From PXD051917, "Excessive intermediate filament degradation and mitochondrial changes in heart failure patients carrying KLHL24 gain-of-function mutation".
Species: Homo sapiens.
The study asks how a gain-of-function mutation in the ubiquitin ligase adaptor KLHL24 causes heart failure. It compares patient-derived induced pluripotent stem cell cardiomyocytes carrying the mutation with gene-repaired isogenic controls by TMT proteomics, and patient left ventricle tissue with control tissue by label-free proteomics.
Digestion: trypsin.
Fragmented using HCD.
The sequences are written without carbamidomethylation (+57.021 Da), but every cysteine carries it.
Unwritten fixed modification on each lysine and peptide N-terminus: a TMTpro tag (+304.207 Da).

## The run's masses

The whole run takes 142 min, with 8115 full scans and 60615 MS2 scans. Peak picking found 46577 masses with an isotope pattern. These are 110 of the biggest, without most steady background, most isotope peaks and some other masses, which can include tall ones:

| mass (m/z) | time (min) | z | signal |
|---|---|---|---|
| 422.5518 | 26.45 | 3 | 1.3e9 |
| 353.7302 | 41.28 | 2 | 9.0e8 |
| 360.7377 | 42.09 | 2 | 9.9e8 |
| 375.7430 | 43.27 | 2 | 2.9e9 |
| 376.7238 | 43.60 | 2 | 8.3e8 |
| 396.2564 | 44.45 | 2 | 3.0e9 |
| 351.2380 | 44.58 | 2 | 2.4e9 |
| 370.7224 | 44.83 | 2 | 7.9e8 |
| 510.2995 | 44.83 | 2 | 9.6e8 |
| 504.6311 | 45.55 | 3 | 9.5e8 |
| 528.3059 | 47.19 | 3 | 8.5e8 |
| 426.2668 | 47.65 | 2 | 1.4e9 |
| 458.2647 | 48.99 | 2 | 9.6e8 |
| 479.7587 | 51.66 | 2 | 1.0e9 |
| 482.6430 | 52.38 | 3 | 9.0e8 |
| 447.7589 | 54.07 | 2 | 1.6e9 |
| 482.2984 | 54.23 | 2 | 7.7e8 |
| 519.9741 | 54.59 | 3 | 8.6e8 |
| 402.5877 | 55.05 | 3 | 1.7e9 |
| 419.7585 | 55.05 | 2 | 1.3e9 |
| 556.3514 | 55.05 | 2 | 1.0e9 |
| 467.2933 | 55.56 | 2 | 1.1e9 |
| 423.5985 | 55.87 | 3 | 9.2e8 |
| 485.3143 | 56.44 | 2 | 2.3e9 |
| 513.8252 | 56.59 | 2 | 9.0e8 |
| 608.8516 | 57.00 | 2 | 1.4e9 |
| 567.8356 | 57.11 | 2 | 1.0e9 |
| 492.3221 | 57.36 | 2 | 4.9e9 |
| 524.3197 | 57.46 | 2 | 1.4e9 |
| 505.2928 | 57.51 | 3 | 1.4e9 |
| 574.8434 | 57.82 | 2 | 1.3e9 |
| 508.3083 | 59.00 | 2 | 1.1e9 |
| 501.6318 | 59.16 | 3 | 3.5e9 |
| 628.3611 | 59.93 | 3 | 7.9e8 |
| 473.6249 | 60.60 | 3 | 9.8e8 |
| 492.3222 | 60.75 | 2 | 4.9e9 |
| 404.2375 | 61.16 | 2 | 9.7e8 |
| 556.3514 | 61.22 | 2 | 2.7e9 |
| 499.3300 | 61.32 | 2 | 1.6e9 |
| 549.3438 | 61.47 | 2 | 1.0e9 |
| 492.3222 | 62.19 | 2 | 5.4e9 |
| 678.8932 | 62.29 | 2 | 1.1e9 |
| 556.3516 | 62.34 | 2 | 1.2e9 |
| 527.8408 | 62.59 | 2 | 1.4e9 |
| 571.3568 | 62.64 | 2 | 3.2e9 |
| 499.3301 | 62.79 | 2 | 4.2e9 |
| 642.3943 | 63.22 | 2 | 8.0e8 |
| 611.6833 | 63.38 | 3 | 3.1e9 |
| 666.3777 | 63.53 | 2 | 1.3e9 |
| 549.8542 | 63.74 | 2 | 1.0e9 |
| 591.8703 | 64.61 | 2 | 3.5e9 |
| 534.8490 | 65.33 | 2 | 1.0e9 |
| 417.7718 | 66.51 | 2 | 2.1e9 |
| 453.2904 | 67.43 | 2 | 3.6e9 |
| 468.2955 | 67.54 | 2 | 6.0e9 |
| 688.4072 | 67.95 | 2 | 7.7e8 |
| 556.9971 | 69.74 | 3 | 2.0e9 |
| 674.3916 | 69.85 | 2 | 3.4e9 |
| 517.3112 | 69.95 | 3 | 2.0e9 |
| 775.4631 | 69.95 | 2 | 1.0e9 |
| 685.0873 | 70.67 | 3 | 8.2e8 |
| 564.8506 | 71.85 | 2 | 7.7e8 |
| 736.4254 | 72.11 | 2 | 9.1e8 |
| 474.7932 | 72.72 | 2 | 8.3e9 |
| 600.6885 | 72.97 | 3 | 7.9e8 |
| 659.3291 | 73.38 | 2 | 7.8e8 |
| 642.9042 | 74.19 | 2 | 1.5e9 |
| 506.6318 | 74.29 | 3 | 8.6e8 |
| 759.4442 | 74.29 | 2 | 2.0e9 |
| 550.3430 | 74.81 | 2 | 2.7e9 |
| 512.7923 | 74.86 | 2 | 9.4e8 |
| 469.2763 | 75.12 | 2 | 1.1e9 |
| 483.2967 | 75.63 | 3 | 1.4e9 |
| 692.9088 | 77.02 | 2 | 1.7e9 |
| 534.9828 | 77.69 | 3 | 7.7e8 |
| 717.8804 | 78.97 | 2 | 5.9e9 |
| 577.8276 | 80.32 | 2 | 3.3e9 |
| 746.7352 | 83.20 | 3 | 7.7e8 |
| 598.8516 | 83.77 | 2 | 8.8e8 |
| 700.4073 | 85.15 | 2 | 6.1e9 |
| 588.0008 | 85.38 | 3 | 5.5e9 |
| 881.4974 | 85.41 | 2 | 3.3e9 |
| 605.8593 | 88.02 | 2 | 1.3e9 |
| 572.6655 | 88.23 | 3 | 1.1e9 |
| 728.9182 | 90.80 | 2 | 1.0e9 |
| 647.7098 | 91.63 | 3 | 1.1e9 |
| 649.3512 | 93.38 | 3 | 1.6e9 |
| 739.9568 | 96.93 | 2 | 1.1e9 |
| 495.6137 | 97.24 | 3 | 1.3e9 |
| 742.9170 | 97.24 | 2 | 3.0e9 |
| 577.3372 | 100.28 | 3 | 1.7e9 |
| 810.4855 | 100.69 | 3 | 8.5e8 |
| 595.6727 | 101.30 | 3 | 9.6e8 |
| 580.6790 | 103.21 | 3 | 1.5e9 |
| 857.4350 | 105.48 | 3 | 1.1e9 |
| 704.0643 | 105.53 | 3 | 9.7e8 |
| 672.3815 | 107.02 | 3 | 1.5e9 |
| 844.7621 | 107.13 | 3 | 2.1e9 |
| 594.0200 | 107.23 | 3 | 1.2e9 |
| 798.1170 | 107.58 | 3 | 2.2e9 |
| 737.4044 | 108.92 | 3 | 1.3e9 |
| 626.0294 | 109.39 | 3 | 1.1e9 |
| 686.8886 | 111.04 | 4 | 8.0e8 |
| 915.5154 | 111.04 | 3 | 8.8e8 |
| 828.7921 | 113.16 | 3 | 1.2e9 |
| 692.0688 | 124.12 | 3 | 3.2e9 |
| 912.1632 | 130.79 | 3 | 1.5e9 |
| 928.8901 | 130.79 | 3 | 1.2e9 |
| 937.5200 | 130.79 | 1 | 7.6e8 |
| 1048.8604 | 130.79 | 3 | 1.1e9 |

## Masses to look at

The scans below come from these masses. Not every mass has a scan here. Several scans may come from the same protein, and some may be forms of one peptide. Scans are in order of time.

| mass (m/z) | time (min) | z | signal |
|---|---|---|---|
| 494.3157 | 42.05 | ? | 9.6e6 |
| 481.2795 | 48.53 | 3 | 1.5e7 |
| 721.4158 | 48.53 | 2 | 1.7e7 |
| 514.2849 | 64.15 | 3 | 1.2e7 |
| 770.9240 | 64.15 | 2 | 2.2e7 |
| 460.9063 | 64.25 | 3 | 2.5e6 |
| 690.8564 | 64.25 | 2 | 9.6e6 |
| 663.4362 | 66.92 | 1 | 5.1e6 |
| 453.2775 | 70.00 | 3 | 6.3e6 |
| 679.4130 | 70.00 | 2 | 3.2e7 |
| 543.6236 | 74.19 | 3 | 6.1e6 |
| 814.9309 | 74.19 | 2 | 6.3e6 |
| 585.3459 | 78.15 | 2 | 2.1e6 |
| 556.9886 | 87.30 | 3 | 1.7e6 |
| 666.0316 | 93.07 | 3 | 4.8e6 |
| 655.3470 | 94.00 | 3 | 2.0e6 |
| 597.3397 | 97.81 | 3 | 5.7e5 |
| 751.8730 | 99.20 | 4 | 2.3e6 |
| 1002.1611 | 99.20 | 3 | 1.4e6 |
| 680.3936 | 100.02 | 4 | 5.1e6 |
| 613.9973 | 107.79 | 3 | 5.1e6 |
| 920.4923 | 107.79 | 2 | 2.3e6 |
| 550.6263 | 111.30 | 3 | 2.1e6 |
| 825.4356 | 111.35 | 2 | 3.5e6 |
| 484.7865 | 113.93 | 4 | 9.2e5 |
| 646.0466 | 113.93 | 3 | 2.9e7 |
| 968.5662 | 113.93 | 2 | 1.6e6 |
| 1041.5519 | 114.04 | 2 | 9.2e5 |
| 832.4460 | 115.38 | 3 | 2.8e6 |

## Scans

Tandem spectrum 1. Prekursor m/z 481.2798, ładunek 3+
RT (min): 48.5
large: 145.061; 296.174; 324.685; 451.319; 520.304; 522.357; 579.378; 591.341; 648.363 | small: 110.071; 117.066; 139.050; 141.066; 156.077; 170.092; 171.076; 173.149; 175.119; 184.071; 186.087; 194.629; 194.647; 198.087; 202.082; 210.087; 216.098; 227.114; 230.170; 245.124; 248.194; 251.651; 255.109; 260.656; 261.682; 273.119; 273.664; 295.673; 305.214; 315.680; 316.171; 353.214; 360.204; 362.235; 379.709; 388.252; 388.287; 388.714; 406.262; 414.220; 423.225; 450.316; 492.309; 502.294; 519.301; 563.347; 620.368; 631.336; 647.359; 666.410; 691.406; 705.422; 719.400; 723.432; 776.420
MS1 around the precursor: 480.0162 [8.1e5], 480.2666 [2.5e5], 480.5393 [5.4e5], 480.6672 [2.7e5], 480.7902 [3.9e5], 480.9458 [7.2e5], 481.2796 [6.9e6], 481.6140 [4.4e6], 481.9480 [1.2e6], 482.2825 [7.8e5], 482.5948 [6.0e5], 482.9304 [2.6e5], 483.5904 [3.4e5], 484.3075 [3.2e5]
Fragment assignments: 117.07 GS-CO internal; 145.06 GS internal; 184.07 GSG-H2O internal; 186.09 NA internal; 198.09 AGS-H2O internal; 202.08 GSG internal; 216.10 AGS internal; 261.68 y2 2+; 273.12 GAGS internal; 305.21 tag ion; 353.21 y5-H2O 2+; 406.26 b1; 451.32 y1; 492.31 a2; 502.29 b2-H2O; 520.30 b2; 522.36 y2; 563.35 a3; 579.38 y3; 591.34 b3; 620.37 a4; 631.34 b4-NH3; 648.36 b4; 666.41 y4; 691.41 a5; 705.42 y5-H2O; 719.40 b5; 723.43 y5; 776.42 b6
Putative peptide: TNAGAGSGAK
Estimated confidence: 99%
Close rivals: nothing close
Protein: Armadillo repeat-containing X-linked protein 1 (ARMCX1, Q9P291)

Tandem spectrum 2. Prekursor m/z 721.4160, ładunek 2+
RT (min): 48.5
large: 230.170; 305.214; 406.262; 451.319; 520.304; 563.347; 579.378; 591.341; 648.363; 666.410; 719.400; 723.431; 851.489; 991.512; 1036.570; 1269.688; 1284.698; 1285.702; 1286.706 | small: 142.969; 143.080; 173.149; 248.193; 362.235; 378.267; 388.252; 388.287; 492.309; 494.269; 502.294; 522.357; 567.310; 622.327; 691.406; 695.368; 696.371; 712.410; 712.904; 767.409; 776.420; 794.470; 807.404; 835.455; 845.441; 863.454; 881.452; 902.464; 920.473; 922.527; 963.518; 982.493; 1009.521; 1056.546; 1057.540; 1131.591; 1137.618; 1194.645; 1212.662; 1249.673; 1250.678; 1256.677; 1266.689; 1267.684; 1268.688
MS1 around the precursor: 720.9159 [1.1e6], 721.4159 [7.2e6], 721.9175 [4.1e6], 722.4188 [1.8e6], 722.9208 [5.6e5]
Same neutral mass as scan 1, in a different charge state and at about the same time. Recurring here: that scan's b4, b5, b6, y1, y2, y3, y4 and y5.
Fragment assignments: 305.21 tag ion; 378.27 a1; 406.26 b1; 451.32 y1; 492.31 a2; 502.29 b2-H2O; 520.30 b2; 522.36 y2; 563.35 a3; 579.38 y3; 591.34 b3; 648.36 b4; 666.41 y4; 691.41 a5; 712.41 precursor-H2O 2+; 712.90 precursor-NH3 2+; 719.40 b5; 723.43 y5; 776.42 b6; 794.47 y6; 835.46 a7; 845.44 b7-H2O; 851.49 y7; 863.45 b7; 902.46 b8-H2O; 920.47 b8; 922.53 y8; 963.52 a9; 991.51 b9; 1036.57 y9
Putative peptide: TNAGAGSGAK
Estimated confidence: 99%
Close rivals: nothing close
Protein: Armadillo repeat-containing X-linked protein 1 (ARMCX1, Q9P291)

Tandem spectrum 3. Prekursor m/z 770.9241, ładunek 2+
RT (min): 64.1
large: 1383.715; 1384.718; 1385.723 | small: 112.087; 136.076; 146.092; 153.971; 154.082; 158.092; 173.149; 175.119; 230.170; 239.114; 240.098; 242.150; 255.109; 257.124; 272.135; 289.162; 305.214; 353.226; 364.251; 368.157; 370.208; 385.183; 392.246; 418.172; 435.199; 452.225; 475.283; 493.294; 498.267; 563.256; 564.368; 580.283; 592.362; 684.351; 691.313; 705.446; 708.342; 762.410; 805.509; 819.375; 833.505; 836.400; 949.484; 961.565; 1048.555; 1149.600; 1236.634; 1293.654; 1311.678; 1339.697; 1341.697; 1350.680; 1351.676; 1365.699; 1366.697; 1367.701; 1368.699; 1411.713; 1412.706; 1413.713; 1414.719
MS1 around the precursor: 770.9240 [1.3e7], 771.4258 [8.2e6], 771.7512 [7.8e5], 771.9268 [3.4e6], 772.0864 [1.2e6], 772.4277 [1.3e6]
Fragment assignments: 112.09 Imm-R-NH3; 136.08 Imm-Y; 158.09 y1-NH3; 175.12 y1; 272.14 y2-NH3; 289.16 y2; 305.21 tag ion; 364.25 a1; 370.21 LQQ internal; 385.18 QQQ internal; 392.25 b1; 435.20 y3-NH3; 452.23 y3; 475.28 b2-H2O; 493.29 b2; 498.27 LQQQ internal; 563.26 y4-NH3; 564.37 a3; 580.28 y4; 592.36 b3; 691.31 y5-NH3; 705.45 b4; 708.34 y5; 762.41 precursor-NH3 2+; 805.51 a5; 819.38 y6-NH3; 833.51 b5; 836.40 y6; 949.48 y7; 961.57 b6; 1048.56 y8; 1149.60 y9
Putative peptide: STVLQQQYNR
Estimated confidence: 99%
Close rivals: nothing close
Protein: Talin-1 (TLN1, Q9Y490)

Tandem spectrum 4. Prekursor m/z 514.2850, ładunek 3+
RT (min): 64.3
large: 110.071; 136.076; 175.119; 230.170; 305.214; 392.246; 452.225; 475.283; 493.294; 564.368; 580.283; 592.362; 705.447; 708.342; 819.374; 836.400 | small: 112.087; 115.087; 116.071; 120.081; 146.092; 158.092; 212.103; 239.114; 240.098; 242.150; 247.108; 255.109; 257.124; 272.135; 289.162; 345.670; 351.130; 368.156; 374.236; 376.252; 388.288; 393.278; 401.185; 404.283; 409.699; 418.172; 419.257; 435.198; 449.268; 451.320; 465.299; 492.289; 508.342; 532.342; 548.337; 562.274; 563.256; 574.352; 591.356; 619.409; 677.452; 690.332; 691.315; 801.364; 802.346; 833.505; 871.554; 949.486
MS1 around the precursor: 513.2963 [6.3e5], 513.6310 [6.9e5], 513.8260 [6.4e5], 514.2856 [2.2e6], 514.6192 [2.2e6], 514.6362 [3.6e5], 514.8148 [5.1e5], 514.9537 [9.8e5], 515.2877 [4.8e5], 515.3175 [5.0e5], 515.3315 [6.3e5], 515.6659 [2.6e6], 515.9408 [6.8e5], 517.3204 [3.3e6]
The same neutral mass as scan 3, at another charge and at about the same time. The peaks in common include scan 3's b5, y1, y2, y3, y4, y5, y6 and y7.
Fragment assignments: 112.09 Imm-R-NH3; 136.08 Imm-Y; 158.09 y1-NH3; 175.12 y1; 242.15 LQ internal; 257.12 QQ internal; 272.14 y2-NH3; 289.16 y2; 305.21 tag ion; 392.25 b1; 435.20 y3-NH3; 452.23 y3; 465.30 a2; 475.28 b2-H2O; 493.29 b2; 562.27 y4-H2O; 563.26 y4-NH3; 564.37 a3; 574.35 b3-H2O; 580.28 y4; 592.36 b3; 677.45 a4; 691.32 y5-NH3; 705.45 b4; 708.34 y5; 819.37 y6-NH3; 833.51 b5; 836.40 y6; 949.49 y7
Putative peptide: STVLQQQYNR
Estimated confidence: 99%
Close rivals: nothing close
Protein: Talin-1 (TLN1, Q9Y490)

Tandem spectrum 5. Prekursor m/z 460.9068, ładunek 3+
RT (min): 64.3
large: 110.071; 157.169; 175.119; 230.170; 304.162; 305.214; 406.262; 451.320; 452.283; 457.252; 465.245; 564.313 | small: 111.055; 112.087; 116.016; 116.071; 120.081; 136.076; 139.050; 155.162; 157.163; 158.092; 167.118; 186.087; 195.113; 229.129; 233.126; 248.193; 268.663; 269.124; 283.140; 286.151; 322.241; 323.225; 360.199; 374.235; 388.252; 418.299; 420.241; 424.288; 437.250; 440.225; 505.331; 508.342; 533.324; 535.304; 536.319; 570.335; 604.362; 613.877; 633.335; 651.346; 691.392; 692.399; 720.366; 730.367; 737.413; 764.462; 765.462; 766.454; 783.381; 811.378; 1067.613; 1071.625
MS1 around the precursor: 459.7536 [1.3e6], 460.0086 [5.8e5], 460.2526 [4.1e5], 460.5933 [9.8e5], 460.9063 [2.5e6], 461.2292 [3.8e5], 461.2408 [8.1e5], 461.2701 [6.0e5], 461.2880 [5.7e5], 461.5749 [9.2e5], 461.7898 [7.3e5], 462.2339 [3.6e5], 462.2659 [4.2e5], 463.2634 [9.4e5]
Fragment assignments: 112.09 Imm-R-NH3; 158.09 y1-NH3; 175.12 y1; 229.13 y4 2+; 283.14 PGQ internal; 286.15 y2-NH3; 305.21 tag ion; 360.20 y3; 437.25 a1; 440.23 y4-NH3; 457.25 y4; 465.25 b1; 536.32 a2; 564.31 b2; 570.34 y5; 633.34 b3-H2O; 651.35 b3; 730.37 y6; 783.38 a4; 811.38 b4
Putative peptide: CVSCLPGQR
Estimated confidence: 99%
Close rivals: nothing close
Protein: Talin-1 (TLN1, Q9Y490)

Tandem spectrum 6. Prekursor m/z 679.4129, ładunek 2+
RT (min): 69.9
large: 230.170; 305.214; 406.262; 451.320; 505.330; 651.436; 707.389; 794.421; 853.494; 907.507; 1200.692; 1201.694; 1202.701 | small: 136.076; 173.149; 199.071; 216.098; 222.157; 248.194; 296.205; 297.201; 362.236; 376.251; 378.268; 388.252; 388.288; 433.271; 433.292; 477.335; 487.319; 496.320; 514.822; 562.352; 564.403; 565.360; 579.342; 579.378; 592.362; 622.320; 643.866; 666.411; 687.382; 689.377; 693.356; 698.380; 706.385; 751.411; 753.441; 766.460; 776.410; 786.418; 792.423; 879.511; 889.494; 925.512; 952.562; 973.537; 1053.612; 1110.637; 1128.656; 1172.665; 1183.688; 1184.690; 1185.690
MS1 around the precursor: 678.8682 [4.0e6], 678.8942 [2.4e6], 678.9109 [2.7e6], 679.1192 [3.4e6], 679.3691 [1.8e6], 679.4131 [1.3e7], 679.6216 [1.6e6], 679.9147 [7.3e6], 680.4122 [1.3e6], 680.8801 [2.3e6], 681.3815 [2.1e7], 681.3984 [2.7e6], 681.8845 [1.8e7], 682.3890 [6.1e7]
Fragment assignments: 305.21 tag ion; 378.27 a1; 406.26 b1; 451.32 y1; 477.34 a2; 487.32 b2-H2O; 505.33 b2; 564.40 y2; 592.36 b3; 651.44 y3; 689.38 b4-H2O; 707.39 b4; 766.46 y4; 776.41 b5-H2O; 794.42 b5; 853.49 y5; 879.51 a6; 889.49 b6-H2O; 907.51 b6; 952.56 y6
Putative peptide: TVSDSIK
Estimated confidence: 99%
Close rivals: nothing close
Protein: Talin-1 (TLN1, Q9Y490) (or a close relative)

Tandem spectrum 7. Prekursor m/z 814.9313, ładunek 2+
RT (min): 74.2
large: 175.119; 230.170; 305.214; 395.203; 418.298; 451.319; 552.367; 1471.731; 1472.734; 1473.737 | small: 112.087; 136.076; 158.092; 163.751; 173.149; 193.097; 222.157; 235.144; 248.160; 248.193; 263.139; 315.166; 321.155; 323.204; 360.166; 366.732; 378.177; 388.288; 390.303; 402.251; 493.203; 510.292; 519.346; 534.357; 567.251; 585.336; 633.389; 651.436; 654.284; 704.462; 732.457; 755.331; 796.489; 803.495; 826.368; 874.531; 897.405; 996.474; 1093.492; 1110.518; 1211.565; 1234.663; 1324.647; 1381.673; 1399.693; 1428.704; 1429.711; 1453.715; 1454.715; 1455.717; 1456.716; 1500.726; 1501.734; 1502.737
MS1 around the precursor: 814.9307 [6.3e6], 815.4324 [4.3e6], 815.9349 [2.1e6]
Fragment assignments: 112.09 Imm-R-NH3; 136.08 Imm-Y; 158.09 y1-NH3; 175.12 y1; 305.21 tag ion; 315.17 TNV internal; 321.16 y2-NH3; 378.18 y3-NH3; 390.30 a1; 395.20 y3; 418.30 b1; 493.20 y4-NH3; 519.35 b2; 567.25 y5; 633.39 b3; 654.28 y6; 704.46 a4; 732.46 b4; 755.33 y7; 803.50 b5; 826.37 y8; 874.53 b6; 897.41 y9; 996.47 y10; 1093.49 y11-NH3; 1110.52 y11; 1211.57 y12; 1234.66 b10
Putative peptide: LTNVAATSGDGYR
Estimated confidence: 99%
Close rivals: nothing close
Protein: Prolyl 3-hydroxylase 1 (P3H1, Q32P28)

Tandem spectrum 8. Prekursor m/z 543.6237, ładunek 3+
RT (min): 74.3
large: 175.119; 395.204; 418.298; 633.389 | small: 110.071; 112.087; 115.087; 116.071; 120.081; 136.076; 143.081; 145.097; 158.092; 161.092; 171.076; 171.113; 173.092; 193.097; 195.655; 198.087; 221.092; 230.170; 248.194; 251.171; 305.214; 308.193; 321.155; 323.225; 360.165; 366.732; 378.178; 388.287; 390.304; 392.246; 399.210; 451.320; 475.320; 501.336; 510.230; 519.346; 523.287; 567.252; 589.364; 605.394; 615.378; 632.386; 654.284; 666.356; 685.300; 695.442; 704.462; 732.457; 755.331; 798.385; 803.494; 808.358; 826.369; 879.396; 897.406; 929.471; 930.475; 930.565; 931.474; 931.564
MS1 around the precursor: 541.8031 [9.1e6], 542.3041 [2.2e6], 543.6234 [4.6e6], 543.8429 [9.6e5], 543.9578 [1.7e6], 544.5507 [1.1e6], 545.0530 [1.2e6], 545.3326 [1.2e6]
Same neutral mass as scan 7, in a different charge state and at about the same time. Shared peaks include scan 7's b5, y1, y3, y5, y6, y7, y8 and y9.
Fragment assignments: 112.09 Imm-R-NH3; 115.09 AA-CO internal; 136.08 Imm-Y; 143.08 AA internal; 145.10 AT-CO internal; 158.09 y1-NH3; 171.11 VA internal; 173.09 AT internal; 175.12 y1; 193.10 GY-CO internal; 221.09 GY internal; 305.21 tag ion; 321.16 y2-NH3; 378.18 y3-NH3; 390.30 a1; 395.20 y3; 418.30 b1; 501.34 b2-H2O; 510.23 y4; 519.35 b2; 567.25 y5; 605.39 a3; 615.38 b3-H2O; 633.39 b3; 654.28 y6; 704.46 a4; 732.46 b4; 755.33 y7; 803.49 b5; 808.36 y8-H2O; 826.37 y8; 879.40 y9-H2O; 897.41 y9
Putative peptide: LTNVAATSGDGYR
Estimated confidence: 99%
Close rivals: nothing close
Protein: Prolyl 3-hydroxylase 1 (P3H1, Q32P28)

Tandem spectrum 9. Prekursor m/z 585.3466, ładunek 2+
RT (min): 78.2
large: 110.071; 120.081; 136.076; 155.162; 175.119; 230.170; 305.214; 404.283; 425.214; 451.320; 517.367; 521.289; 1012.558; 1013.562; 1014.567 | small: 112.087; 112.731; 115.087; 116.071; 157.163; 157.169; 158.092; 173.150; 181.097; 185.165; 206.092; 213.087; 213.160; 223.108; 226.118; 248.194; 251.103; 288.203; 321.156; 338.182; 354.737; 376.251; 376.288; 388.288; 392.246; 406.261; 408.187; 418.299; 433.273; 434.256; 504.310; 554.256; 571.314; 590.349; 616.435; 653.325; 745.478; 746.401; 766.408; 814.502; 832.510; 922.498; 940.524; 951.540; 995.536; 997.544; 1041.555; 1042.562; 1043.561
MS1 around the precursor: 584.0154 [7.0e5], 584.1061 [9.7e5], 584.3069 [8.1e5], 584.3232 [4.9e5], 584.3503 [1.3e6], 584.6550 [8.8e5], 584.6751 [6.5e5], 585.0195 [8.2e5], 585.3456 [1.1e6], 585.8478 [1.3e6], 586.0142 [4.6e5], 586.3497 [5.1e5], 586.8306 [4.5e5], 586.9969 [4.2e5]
Fragment assignments: 112.09 Imm-R-NH3; 136.08 Imm-Y; 158.09 y1-NH3; 175.12 y1; 305.21 tag ion; 321.16 y2-NH3; 338.18 y2; 376.29 a1; 404.28 b1; 408.19 y3-NH3; 425.21 y3; 517.37 b2; 554.26 y4; 616.44 b3; 653.33 y5; 745.48 b4; 766.41 y6; 814.50 b5-H2O; 832.51 b5
Putative peptide: VLVESYR
Estimated confidence: 99%
Close rivals: nothing close
Protein: Nucleoredoxin (NXN, Q6DKJ4)

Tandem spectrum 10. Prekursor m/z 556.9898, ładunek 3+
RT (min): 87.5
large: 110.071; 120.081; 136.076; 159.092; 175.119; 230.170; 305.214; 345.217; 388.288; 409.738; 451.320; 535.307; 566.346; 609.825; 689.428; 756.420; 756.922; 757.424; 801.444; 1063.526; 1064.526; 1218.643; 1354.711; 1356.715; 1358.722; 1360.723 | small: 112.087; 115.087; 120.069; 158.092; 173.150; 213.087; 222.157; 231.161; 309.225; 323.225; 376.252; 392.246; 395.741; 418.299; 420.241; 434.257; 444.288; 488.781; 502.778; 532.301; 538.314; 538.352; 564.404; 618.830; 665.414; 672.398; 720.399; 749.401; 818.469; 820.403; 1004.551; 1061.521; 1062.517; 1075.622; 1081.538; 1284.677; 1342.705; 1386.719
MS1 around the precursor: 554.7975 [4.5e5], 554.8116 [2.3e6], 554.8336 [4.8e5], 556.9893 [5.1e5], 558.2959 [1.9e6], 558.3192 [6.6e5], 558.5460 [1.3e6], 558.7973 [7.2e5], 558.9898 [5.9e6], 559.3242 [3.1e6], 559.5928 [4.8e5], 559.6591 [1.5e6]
Fragment assignments: 112.09 Imm-R-NH3; 159.09 Imm-W; 231.16 b1 2+; 305.21 tag ion; 345.22 b3 2+; 409.74 b4 2+; 451.32 y1; 502.78 b5 2+; 566.35 y2; 609.83 b7 2+; 665.41 y3; 672.40 b3-NH3; 689.43 b3; 801.44 b4-NH3; 818.47 b4; 1004.55 b5; 1218.64 b7
Putative peptide: RLDEWVDK
Estimated confidence: 99%
Close rivals: nothing close
Protein: Histone acetyltransferase KAT8 (KAT8, Q9H7Z6)

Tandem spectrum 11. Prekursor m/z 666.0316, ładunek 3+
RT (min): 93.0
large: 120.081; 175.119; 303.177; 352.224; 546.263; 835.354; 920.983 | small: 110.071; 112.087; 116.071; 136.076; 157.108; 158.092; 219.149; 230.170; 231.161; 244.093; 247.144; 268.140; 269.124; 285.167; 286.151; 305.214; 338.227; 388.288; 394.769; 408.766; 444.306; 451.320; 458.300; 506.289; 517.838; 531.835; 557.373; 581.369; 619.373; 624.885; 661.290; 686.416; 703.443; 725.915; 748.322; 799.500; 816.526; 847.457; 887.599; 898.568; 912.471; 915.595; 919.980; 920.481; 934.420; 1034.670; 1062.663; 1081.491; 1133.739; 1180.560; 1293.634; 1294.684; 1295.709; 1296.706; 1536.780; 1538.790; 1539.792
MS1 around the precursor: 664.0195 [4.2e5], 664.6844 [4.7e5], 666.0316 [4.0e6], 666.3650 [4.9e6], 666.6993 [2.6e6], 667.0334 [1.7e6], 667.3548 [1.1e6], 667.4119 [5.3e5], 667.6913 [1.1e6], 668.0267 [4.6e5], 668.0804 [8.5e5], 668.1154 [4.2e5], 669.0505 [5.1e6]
Fragment assignments: 112.09 Imm-R-NH3; 120.08 Imm-F; 157.11 y1-H2O; 158.09 y1-NH3; 175.12 y1; 219.15 VF-CO internal; 231.16 b1 2+; 244.09 DQ internal; 247.14 VF internal; 285.17 y2-H2O; 286.15 y2-NH3; 303.18 y2; 305.21 tag ion; 352.22 b3 2+; 408.77 b4 2+; 458.30 b5 2+; 531.84 b6 2+; 546.26 y4; 557.37 b2-NH3; 581.37 b7 2+; 624.89 b8 2+; 661.29 y5; 686.42 b3-NH3; 703.44 b3; 725.92 b10 2+; 748.32 y6; 799.50 b4-NH3; 816.53 b4; 835.35 y7; 847.46 b12 2+; 887.60 a5; 898.57 b5-NH3; 915.60 b5; 934.42 y8; 1034.67 a6; 1062.66 b6; 1081.49 y9; 1180.56 y10; 1293.63 y11
Putative peptide: RLEIVFVSSDQDQR
Estimated confidence: 99%
Close rivals: nothing close
Protein: Nucleoredoxin (NXN, Q6DKJ4)

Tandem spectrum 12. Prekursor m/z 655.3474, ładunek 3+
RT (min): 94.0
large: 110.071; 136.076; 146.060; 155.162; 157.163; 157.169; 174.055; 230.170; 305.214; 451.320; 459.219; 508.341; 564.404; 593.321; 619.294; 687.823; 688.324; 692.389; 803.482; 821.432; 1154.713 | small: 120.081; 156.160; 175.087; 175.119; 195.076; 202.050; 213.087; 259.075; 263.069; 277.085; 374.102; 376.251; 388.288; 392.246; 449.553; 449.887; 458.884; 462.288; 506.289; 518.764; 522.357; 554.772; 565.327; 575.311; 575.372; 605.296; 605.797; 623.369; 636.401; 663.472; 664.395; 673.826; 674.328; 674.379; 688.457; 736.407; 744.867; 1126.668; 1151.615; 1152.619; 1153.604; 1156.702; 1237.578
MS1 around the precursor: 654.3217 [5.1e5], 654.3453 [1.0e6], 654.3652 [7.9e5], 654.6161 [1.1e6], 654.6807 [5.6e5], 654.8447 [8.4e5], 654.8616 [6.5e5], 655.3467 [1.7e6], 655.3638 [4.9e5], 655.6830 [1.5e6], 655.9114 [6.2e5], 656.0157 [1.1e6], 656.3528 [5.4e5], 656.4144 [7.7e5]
Fragment assignments: nothing assigned
Putative peptide: not identified

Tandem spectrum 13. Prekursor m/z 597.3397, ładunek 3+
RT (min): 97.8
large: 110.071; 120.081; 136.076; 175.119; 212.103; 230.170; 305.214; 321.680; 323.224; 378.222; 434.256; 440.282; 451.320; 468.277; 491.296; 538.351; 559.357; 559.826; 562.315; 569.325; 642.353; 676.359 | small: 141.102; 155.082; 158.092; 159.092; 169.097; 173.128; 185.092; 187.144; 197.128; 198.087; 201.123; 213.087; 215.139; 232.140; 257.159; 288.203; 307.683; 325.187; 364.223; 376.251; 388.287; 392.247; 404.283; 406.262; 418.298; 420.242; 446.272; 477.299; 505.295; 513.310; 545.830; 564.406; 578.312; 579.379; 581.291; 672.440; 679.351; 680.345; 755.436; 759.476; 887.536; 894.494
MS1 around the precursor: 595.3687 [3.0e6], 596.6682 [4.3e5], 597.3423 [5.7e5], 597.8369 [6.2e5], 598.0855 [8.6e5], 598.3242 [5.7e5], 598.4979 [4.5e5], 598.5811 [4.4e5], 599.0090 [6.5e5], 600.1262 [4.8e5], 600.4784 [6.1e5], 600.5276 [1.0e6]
Fragment assignments: 158.09 y1-NH3; 175.12 y1; 232.14 y2; 305.21 tag ion; 406.26 a1; 434.26 b1; 446.27 y4; 477.30 a2; 505.30 b2; 559.36 y5; 562.32 b3; 672.44 y6; 676.36 b4; 759.48 y7; 887.54 y8
Putative peptide: EAGNINQSLLTLGR
Estimated confidence: 99%
Close rivals: nothing close
Protein: Kinesin-like protein KIF11 (KIF11, P52732)

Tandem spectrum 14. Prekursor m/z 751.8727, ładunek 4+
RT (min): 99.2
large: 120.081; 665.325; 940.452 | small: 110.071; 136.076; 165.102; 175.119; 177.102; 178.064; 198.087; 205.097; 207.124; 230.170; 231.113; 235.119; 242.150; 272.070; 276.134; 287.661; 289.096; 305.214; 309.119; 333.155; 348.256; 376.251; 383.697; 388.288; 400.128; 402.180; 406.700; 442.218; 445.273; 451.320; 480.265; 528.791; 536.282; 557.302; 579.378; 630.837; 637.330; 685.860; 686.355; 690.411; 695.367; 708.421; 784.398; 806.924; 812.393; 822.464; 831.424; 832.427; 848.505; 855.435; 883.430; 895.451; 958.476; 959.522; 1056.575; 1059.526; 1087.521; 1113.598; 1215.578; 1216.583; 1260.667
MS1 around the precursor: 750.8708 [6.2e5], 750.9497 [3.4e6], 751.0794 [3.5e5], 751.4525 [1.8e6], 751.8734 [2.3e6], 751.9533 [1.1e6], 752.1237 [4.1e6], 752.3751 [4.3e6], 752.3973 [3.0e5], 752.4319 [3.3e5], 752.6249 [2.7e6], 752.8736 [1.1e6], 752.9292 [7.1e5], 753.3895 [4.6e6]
Fragment assignments: 110.07 Imm-H; 120.08 Imm-F; 177.10 GF-CO internal; 205.10 GF internal; 207.12 PH-CO internal; 235.12 PH internal; 242.15 QI internal; 276.13 FQ internal; 289.10 QC internal; 305.21 tag ion; 333.16 GFQ internal; 348.26 a1; 376.25 b1; 402.18 CQI internal; 451.32 y1; 480.27 y5 2+; 528.79 y6 2+; 536.28 b2; 557.30 y7 2+; 579.38 y2; 630.84 y8 2+; 637.33 a3; 665.33 b3; 685.86 y9-H2O 2+; 686.36 y9-NH3 2+; 690.41 y3-H2O; 708.42 y3; 784.40 a4; 806.92 y11-NH3 2+; 812.39 b4; 822.46 y4; 855.44 a5; 883.43 b5; 895.45 y12 2+; 940.45 b6; 959.52 y5; 1056.58 y6; 1059.53 a7; 1087.52 b7; 1113.60 y7; 1215.58 b8; 1216.58 b8 isotope; 1260.67 y8
Putative peptide: ACEFAGFQCQIQFGPHNEQK
Estimated confidence: 99%
Close rivals: nothing close
Protein: Talin-1 (TLN1, Q9Y490)

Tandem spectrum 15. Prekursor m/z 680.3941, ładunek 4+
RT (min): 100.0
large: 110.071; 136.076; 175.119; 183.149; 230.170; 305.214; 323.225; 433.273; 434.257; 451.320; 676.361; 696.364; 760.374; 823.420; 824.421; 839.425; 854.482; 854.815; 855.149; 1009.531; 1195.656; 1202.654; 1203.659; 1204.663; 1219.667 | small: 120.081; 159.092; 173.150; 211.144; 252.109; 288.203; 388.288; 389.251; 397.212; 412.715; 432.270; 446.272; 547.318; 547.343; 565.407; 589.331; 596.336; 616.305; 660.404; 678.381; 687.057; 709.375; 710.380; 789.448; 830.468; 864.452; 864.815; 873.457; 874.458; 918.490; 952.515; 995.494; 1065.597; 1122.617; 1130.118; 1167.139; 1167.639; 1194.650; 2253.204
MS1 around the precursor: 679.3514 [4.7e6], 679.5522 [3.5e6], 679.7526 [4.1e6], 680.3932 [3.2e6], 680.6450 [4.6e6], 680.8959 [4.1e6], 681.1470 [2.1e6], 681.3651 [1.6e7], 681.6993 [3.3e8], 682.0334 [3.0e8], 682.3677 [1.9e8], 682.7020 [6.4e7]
Fragment assignments: 175.12 y1; 288.20 y2; 305.21 tag ion; 389.25 y3; 434.26 b1; 446.27 y4; 547.32 y5; 547.34 b2; 660.40 y6; 678.38 b3; 687.06 b9 3+; 789.45 y7; 918.49 y8
Putative peptide: ELMEEKKEEITGTLR
Estimated confidence: 99%
Close rivals: nothing close
Protein: Talin-1 (TLN1, Q9Y490)

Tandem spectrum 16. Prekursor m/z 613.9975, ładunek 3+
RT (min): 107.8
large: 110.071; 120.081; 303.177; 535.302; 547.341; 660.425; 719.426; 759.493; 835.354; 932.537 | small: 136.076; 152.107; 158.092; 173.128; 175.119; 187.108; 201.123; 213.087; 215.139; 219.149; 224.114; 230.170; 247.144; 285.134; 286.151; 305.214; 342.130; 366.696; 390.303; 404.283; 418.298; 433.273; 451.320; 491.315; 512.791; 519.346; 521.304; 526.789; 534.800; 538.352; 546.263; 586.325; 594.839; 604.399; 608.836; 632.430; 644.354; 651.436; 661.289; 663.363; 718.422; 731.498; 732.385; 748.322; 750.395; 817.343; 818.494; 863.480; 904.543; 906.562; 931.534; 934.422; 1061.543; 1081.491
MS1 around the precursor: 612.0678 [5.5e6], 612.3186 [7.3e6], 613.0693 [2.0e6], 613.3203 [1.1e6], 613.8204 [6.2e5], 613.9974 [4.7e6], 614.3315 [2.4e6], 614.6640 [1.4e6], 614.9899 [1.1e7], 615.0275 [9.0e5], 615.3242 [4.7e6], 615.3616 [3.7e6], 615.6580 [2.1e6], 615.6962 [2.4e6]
Relative to scan 11, the neutral mass is about 156.10 Da lighter. Shared peaks include scan 11's y1, y2, y4, y5, y6, y7, y8 and y9. Shifted by that mass: scan 11's b3 to 547.34 (b2 here), b4 to 660.43 (b3 here), b5 to 759.49 (b4 here), b6 to 906.56 (b5 here).
Fragment assignments: 120.08 Imm-F; 158.09 y1-NH3; 175.12 y1; 187.11 VS internal; 219.15 VF-CO internal; 247.14 VF internal; 286.15 y2-NH3; 303.18 y2; 305.21 tag ion; 390.30 a1; 418.30 b1; 519.35 a2; 546.26 y4; 547.34 b2; 632.43 a3; 660.43 b3; 661.29 y5; 731.50 a4; 748.32 y6; 759.49 b4; 817.34 y7-H2O; 835.35 y7; 906.56 b5; 934.42 y8; 1081.49 y9
Putative peptide: LEIVFVSSDQDQR
Estimated confidence: 99%
Close rivals: nothing close
Protein: Nucleoredoxin (NXN, Q6DKJ4)

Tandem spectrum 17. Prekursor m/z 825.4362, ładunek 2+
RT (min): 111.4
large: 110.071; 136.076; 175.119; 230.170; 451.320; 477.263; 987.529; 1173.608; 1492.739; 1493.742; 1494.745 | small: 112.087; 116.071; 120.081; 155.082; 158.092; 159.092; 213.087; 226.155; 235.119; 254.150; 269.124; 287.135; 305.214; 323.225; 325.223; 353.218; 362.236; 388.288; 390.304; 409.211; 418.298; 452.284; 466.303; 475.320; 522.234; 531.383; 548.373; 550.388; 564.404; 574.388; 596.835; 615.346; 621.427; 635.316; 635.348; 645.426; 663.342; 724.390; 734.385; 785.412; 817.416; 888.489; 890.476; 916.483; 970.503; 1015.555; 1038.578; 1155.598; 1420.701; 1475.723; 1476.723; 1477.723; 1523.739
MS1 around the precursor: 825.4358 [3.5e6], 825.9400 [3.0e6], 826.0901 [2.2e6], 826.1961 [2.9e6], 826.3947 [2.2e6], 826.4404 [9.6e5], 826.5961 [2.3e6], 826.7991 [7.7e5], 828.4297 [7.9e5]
Fragment assignments: 112.09 Imm-R-NH3; 158.09 y1-NH3; 159.09 Imm-W; 175.12 y1; 254.15 PGV internal; 287.14 y2-NH3; 305.21 tag ion; 353.22 PGVV internal; 362.24 b1; 466.30 PGVVL internal; 477.26 b2; 522.23 y4; 635.32 y5; 635.35 a3; 663.34 b3; 734.39 y6; 817.42 b5; 888.49 a6; 890.48 y8; 916.48 b6; 970.50 y9-NH3; 987.53 y9; 1015.56 b7; 1155.60 y10-H2O; 1173.61 y10
Putative peptide: GDWPGVVLSMER
Estimated confidence: 99%
Close rivals: nothing close
Protein: Prolyl 3-hydroxylase 1 (P3H1, Q32P28)

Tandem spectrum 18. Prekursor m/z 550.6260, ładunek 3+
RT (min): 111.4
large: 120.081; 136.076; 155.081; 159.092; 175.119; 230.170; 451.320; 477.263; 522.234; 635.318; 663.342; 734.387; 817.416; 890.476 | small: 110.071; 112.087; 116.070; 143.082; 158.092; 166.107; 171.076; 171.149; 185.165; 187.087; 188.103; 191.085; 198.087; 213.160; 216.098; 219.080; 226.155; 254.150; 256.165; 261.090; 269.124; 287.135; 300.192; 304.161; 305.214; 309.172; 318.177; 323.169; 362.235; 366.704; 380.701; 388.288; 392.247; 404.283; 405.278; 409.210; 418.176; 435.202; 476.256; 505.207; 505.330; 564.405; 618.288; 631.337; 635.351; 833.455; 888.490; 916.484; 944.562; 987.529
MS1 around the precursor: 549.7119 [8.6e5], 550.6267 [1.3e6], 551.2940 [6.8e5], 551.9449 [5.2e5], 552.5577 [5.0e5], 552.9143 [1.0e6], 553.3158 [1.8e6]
The same neutral mass as scan 17, in a different charge state and at about the same time. The peaks in common include that scan's b5, b6, y1, y4, y5, y6, y8 and y9.
Fragment assignments: 112.09 Imm-R-NH3; 155.08 PG internal; 158.09 y1-NH3; 159.09 Imm-W; 175.12 y1; 185.17 VL-CO internal; 191.09 SM-CO internal; 213.16 VL internal; 219.08 SM internal; 254.15 PGV internal; 256.17 GVV internal; 261.09 ME internal; 287.14 y2-NH3; 300.19 VLS internal; 304.16 y2; 305.21 tag ion; 362.24 b1; 418.18 y3-NH3; 435.20 y3; 477.26 b2; 505.21 y4-NH3; 522.23 y4; 618.29 y5-NH3; 635.32 y5; 635.35 a3; 663.34 b3; 734.39 y6; 817.42 b5; 833.46 y7; 888.49 a6; 890.48 y8; 916.48 b6; 987.53 y9
Putative peptide: GDWPGVVLSMER
Estimated confidence: 99%
Close rivals: nothing close
Protein: Prolyl 3-hydroxylase 1 (P3H1, Q32P28)

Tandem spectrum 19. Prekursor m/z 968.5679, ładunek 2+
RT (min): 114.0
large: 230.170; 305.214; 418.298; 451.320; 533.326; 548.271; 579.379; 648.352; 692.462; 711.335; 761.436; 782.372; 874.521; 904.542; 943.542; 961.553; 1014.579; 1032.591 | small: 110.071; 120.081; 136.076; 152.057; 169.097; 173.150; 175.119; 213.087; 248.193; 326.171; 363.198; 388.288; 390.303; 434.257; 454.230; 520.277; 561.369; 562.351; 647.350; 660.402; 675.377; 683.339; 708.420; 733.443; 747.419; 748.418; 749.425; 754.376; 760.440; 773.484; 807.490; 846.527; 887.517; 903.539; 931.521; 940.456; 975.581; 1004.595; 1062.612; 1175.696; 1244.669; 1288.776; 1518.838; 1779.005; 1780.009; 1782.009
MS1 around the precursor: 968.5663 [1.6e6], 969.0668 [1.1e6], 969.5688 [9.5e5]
Fragment assignments: 169.10 AP internal; 213.09 PD internal; 305.21 tag ion; 326.17 PDL internal; 390.30 a1; 418.30 b1; 451.32 y1; 454.23 PDLQ internal; 533.33 b2; 561.37 y2-H2O; 562.35 y2-NH3; 579.38 y2; 648.35 b3; 692.46 y3; 733.44 a4; 761.44 b4; 807.49 y4; 846.53 a5; 874.52 b5; 887.52 y5-NH3; 904.54 y5; 943.54 b6-H2O; 961.55 b6; 975.58 y6; 1004.60 a7; 1014.58 b7-H2O; 1032.59 b7; 1062.61 y7; 1175.70 y8; 1244.67 b9; 1288.78 y9; 1518.84 y11
Putative peptide: IDDILSAPDLQK
Estimated confidence: 99%
Close rivals: nothing close
Protein: Armadillo repeat-containing X-linked protein 1 (ARMCX1, Q9P291)

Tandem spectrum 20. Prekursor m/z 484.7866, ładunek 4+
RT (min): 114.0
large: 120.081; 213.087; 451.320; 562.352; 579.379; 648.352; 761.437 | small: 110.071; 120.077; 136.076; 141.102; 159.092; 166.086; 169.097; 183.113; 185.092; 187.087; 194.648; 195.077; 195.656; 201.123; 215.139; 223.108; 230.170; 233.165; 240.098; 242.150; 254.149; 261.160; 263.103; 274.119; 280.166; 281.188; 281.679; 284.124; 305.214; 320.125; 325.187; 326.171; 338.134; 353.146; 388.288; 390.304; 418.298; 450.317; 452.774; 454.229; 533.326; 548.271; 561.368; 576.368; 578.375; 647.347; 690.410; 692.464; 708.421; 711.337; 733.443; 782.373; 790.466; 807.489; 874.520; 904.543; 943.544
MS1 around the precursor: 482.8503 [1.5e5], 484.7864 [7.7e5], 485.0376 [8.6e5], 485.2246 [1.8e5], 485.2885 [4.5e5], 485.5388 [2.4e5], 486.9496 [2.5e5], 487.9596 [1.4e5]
The same neutral mass as scan 19, at another charge and at about the same time. Shared peaks include scan 19's b3, b4, b5, y1, y2, y3, y4 and y5.
Fragment assignments: 141.10 AP-CO internal; 169.10 AP internal; 183.11 LS-H2O internal; 185.09 PD-CO internal; 201.12 LS internal; 213.09 PD internal; 242.15 LQ internal; 281.68 y2-NH3 2+; 284.12 APD internal; 305.21 tag ion; 326.17 PDL internal; 390.30 a1; 418.30 b1; 451.32 y1; 452.77 y5 2+; 454.23 PDLQ internal; 533.33 b2; 561.37 y2-H2O; 562.35 y2-NH3; 579.38 y2; 648.35 b3; 692.46 y3; 733.44 a4; 761.44 b4; 790.47 y4-NH3; 807.49 y4; 874.52 b5; 904.54 y5; 943.54 b6-H2O
Putative peptide: IDDILSAPDLQK
Estimated confidence: 99%
Close rivals: nothing close
Protein: Armadillo repeat-containing X-linked protein 1 (ARMCX1, Q9P291)

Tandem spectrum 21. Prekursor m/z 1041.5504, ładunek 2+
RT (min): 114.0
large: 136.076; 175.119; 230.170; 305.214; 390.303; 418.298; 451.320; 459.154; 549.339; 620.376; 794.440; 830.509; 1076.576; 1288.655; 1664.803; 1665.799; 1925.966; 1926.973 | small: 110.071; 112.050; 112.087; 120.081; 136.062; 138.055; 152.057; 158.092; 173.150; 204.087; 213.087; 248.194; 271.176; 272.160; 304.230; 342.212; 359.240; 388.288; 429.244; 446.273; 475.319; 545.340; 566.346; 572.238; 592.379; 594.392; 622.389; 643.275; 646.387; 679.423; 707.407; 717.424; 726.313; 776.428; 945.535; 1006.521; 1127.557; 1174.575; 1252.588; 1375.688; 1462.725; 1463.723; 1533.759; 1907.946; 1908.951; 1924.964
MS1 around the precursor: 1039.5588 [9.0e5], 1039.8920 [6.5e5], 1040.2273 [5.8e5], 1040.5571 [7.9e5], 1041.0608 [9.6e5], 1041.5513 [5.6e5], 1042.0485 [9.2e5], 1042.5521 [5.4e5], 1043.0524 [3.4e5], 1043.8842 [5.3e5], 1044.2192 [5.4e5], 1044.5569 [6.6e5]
Fragment assignments: 112.09 Imm-R-NH3; 158.09 y1-NH3; 175.12 y1; 213.09 PD internal; 271.18 y2-NH3; 272.16 ATV internal; 305.21 tag ion; 342.21 y3-NH3; 359.24 y3; 390.30 a1; 418.30 b1; 429.24 y4-NH3; 446.27 y4; 459.15 PDMD internal; 545.34 y5; 549.34 b2; 572.24 PDMDL internal; 592.38 a3; 620.38 b3; 643.28 PDMDLA internal; 646.39 y6; 707.41 b4; 717.42 y7; 776.43 b5-H2O; 794.44 b5; 830.51 y8; 945.54 y9; 1006.52 b7; 1076.58 y10; 1174.58 y11-NH3; 1252.59 b9; 1288.66 y12; 1375.69 y13; 1462.73 y14; 1463.72 y14 isotope; 1533.76 y15; 1664.80 y16; 1665.80 y16 isotope
Putative peptide: IMASSPDMDLATVSALR
Estimated confidence: 99%
Close rivals: nothing close
Protein: Pyrroline-5-carboxylate reductase 1, mitochondrial (PYCR1, P32322)

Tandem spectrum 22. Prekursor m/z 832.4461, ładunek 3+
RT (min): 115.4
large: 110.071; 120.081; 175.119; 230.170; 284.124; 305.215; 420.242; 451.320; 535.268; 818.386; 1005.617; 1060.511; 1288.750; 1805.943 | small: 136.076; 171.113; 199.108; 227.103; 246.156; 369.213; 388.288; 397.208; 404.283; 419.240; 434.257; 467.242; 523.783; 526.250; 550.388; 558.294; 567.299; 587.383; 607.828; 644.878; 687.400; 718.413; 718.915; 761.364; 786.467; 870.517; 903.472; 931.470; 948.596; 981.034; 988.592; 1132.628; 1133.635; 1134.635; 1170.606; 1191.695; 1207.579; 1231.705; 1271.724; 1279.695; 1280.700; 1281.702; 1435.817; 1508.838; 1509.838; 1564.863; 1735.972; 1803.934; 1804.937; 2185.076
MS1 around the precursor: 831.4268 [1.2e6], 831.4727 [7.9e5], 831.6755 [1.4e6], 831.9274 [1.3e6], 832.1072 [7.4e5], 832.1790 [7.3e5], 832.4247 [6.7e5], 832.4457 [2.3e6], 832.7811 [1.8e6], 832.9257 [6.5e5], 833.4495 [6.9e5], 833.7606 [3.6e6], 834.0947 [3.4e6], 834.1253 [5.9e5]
Fragment assignments: 120.08 Imm-F; 171.11 GL internal; 175.12 y1; 199.11 PE-CO internal; 227.10 PE internal; 284.12 PEG internal; 305.22 tag ion; 397.21 PEGL internal; 419.24 y3; 420.24 b1; 526.25 PEGLE internal; 535.27 b2; 587.38 GPK internal; 644.88 y8 2+; 718.41 y9 2+; 718.92 y9 2+ isotope; 761.36 b4; 818.39 b5; 870.52 PWGPK internal; 903.47 a6; 931.47 b6; 948.60 y5; 981.03 y14 2+; 988.59 y6-NH3; 1005.62 y6; 1060.51 b7; 1191.70 y7; 1207.58 b8; 1271.72 y8-NH3; 1288.75 y8; 1435.82 y9; 1564.86 y10
Putative peptide: DDPEGLEFPWGPKPFR
Estimated confidence: 99%
Close rivals: nothing close
Protein: Nucleoredoxin (NXN, Q6DKJ4)

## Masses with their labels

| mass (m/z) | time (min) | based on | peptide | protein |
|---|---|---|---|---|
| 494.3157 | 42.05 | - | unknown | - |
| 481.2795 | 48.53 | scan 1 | TNAGAGSGAK | ARMCX1 |
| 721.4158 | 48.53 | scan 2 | TNAGAGSGAK | ARMCX1 |
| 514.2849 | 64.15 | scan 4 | STVLQQQYNR | TLN1 |
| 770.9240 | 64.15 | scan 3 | STVLQQQYNR | TLN1 |
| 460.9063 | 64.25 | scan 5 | CVSCLPGQR | TLN1 |
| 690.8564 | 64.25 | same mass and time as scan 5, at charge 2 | CVSCLPGQR | TLN1 |
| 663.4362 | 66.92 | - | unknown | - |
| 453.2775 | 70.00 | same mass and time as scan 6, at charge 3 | TVSDSIK | TLN1 (or a close relative) |
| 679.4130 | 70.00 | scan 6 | TVSDSIK | TLN1 (or a close relative) |
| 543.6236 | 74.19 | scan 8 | LTNVAATSGDGYR | P3H1 |
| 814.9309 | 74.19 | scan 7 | LTNVAATSGDGYR | P3H1 |
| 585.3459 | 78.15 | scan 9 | VLVESYR | NXN |
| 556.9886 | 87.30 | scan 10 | RLDEWVDK | KAT8 |
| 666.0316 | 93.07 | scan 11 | RLEIVFVSSDQDQR | NXN |
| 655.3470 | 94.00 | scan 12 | unknown | - |
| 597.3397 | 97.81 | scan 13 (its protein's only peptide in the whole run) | EAGNINQSLLTLGR | KIF11 (rests on one peptide) |
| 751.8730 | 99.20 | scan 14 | ACEFAGFQCQIQFGPHNEQK | TLN1 |
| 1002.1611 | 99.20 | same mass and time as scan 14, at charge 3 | ACEFAGFQCQIQFGPHNEQK | TLN1 |
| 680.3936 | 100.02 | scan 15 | ELMEEKKEEITGTLR | TLN1 |
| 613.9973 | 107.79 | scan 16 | LEIVFVSSDQDQR | NXN |
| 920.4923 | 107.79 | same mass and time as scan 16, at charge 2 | LEIVFVSSDQDQR | NXN |
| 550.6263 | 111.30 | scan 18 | GDWPGVVLSMER | P3H1 |
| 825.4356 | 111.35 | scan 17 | GDWPGVVLSMER | P3H1 |
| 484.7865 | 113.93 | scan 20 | IDDILSAPDLQK | ARMCX1 |
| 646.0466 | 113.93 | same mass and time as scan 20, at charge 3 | IDDILSAPDLQK | ARMCX1 |
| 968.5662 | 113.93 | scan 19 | IDDILSAPDLQK | ARMCX1 |
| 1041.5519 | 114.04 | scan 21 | IMASSPDMDLATVSALR | PYCR1 |
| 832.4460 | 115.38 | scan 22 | DDPEGLEFPWGPKPFR | NXN |

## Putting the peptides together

- Scans 1, 2, 19 and 20: 2 peptides of Armadillo repeat-containing X-linked protein 1 (ARMCX1, Q9P291). These scans cover residues 60-69 and 198-209 of its 453 residues.
- Scans 3, 4, 5, 6, 14 and 15: 5 peptides of Talin-1 (TLN1, Q9Y490). These scans cover residues 132-146, 235-254, 429-438, 1199-1207 and 1639-1645 of its 2541 residues. 1 of the peptides could also come from a close relative.
- Scans 7, 8, 17 and 18: 2 peptides of Prolyl 3-hydroxylase 1 (P3H1, Q32P28). These scans cover residues 49-60 and 489-501 of its 736 residues.
- Scans 9, 11, 16 and 22: 4 peptides of Nucleoredoxin (NXN, Q6DKJ4). These scans cover residues 85-98, 156-171 and 214-220 of its 435 residues.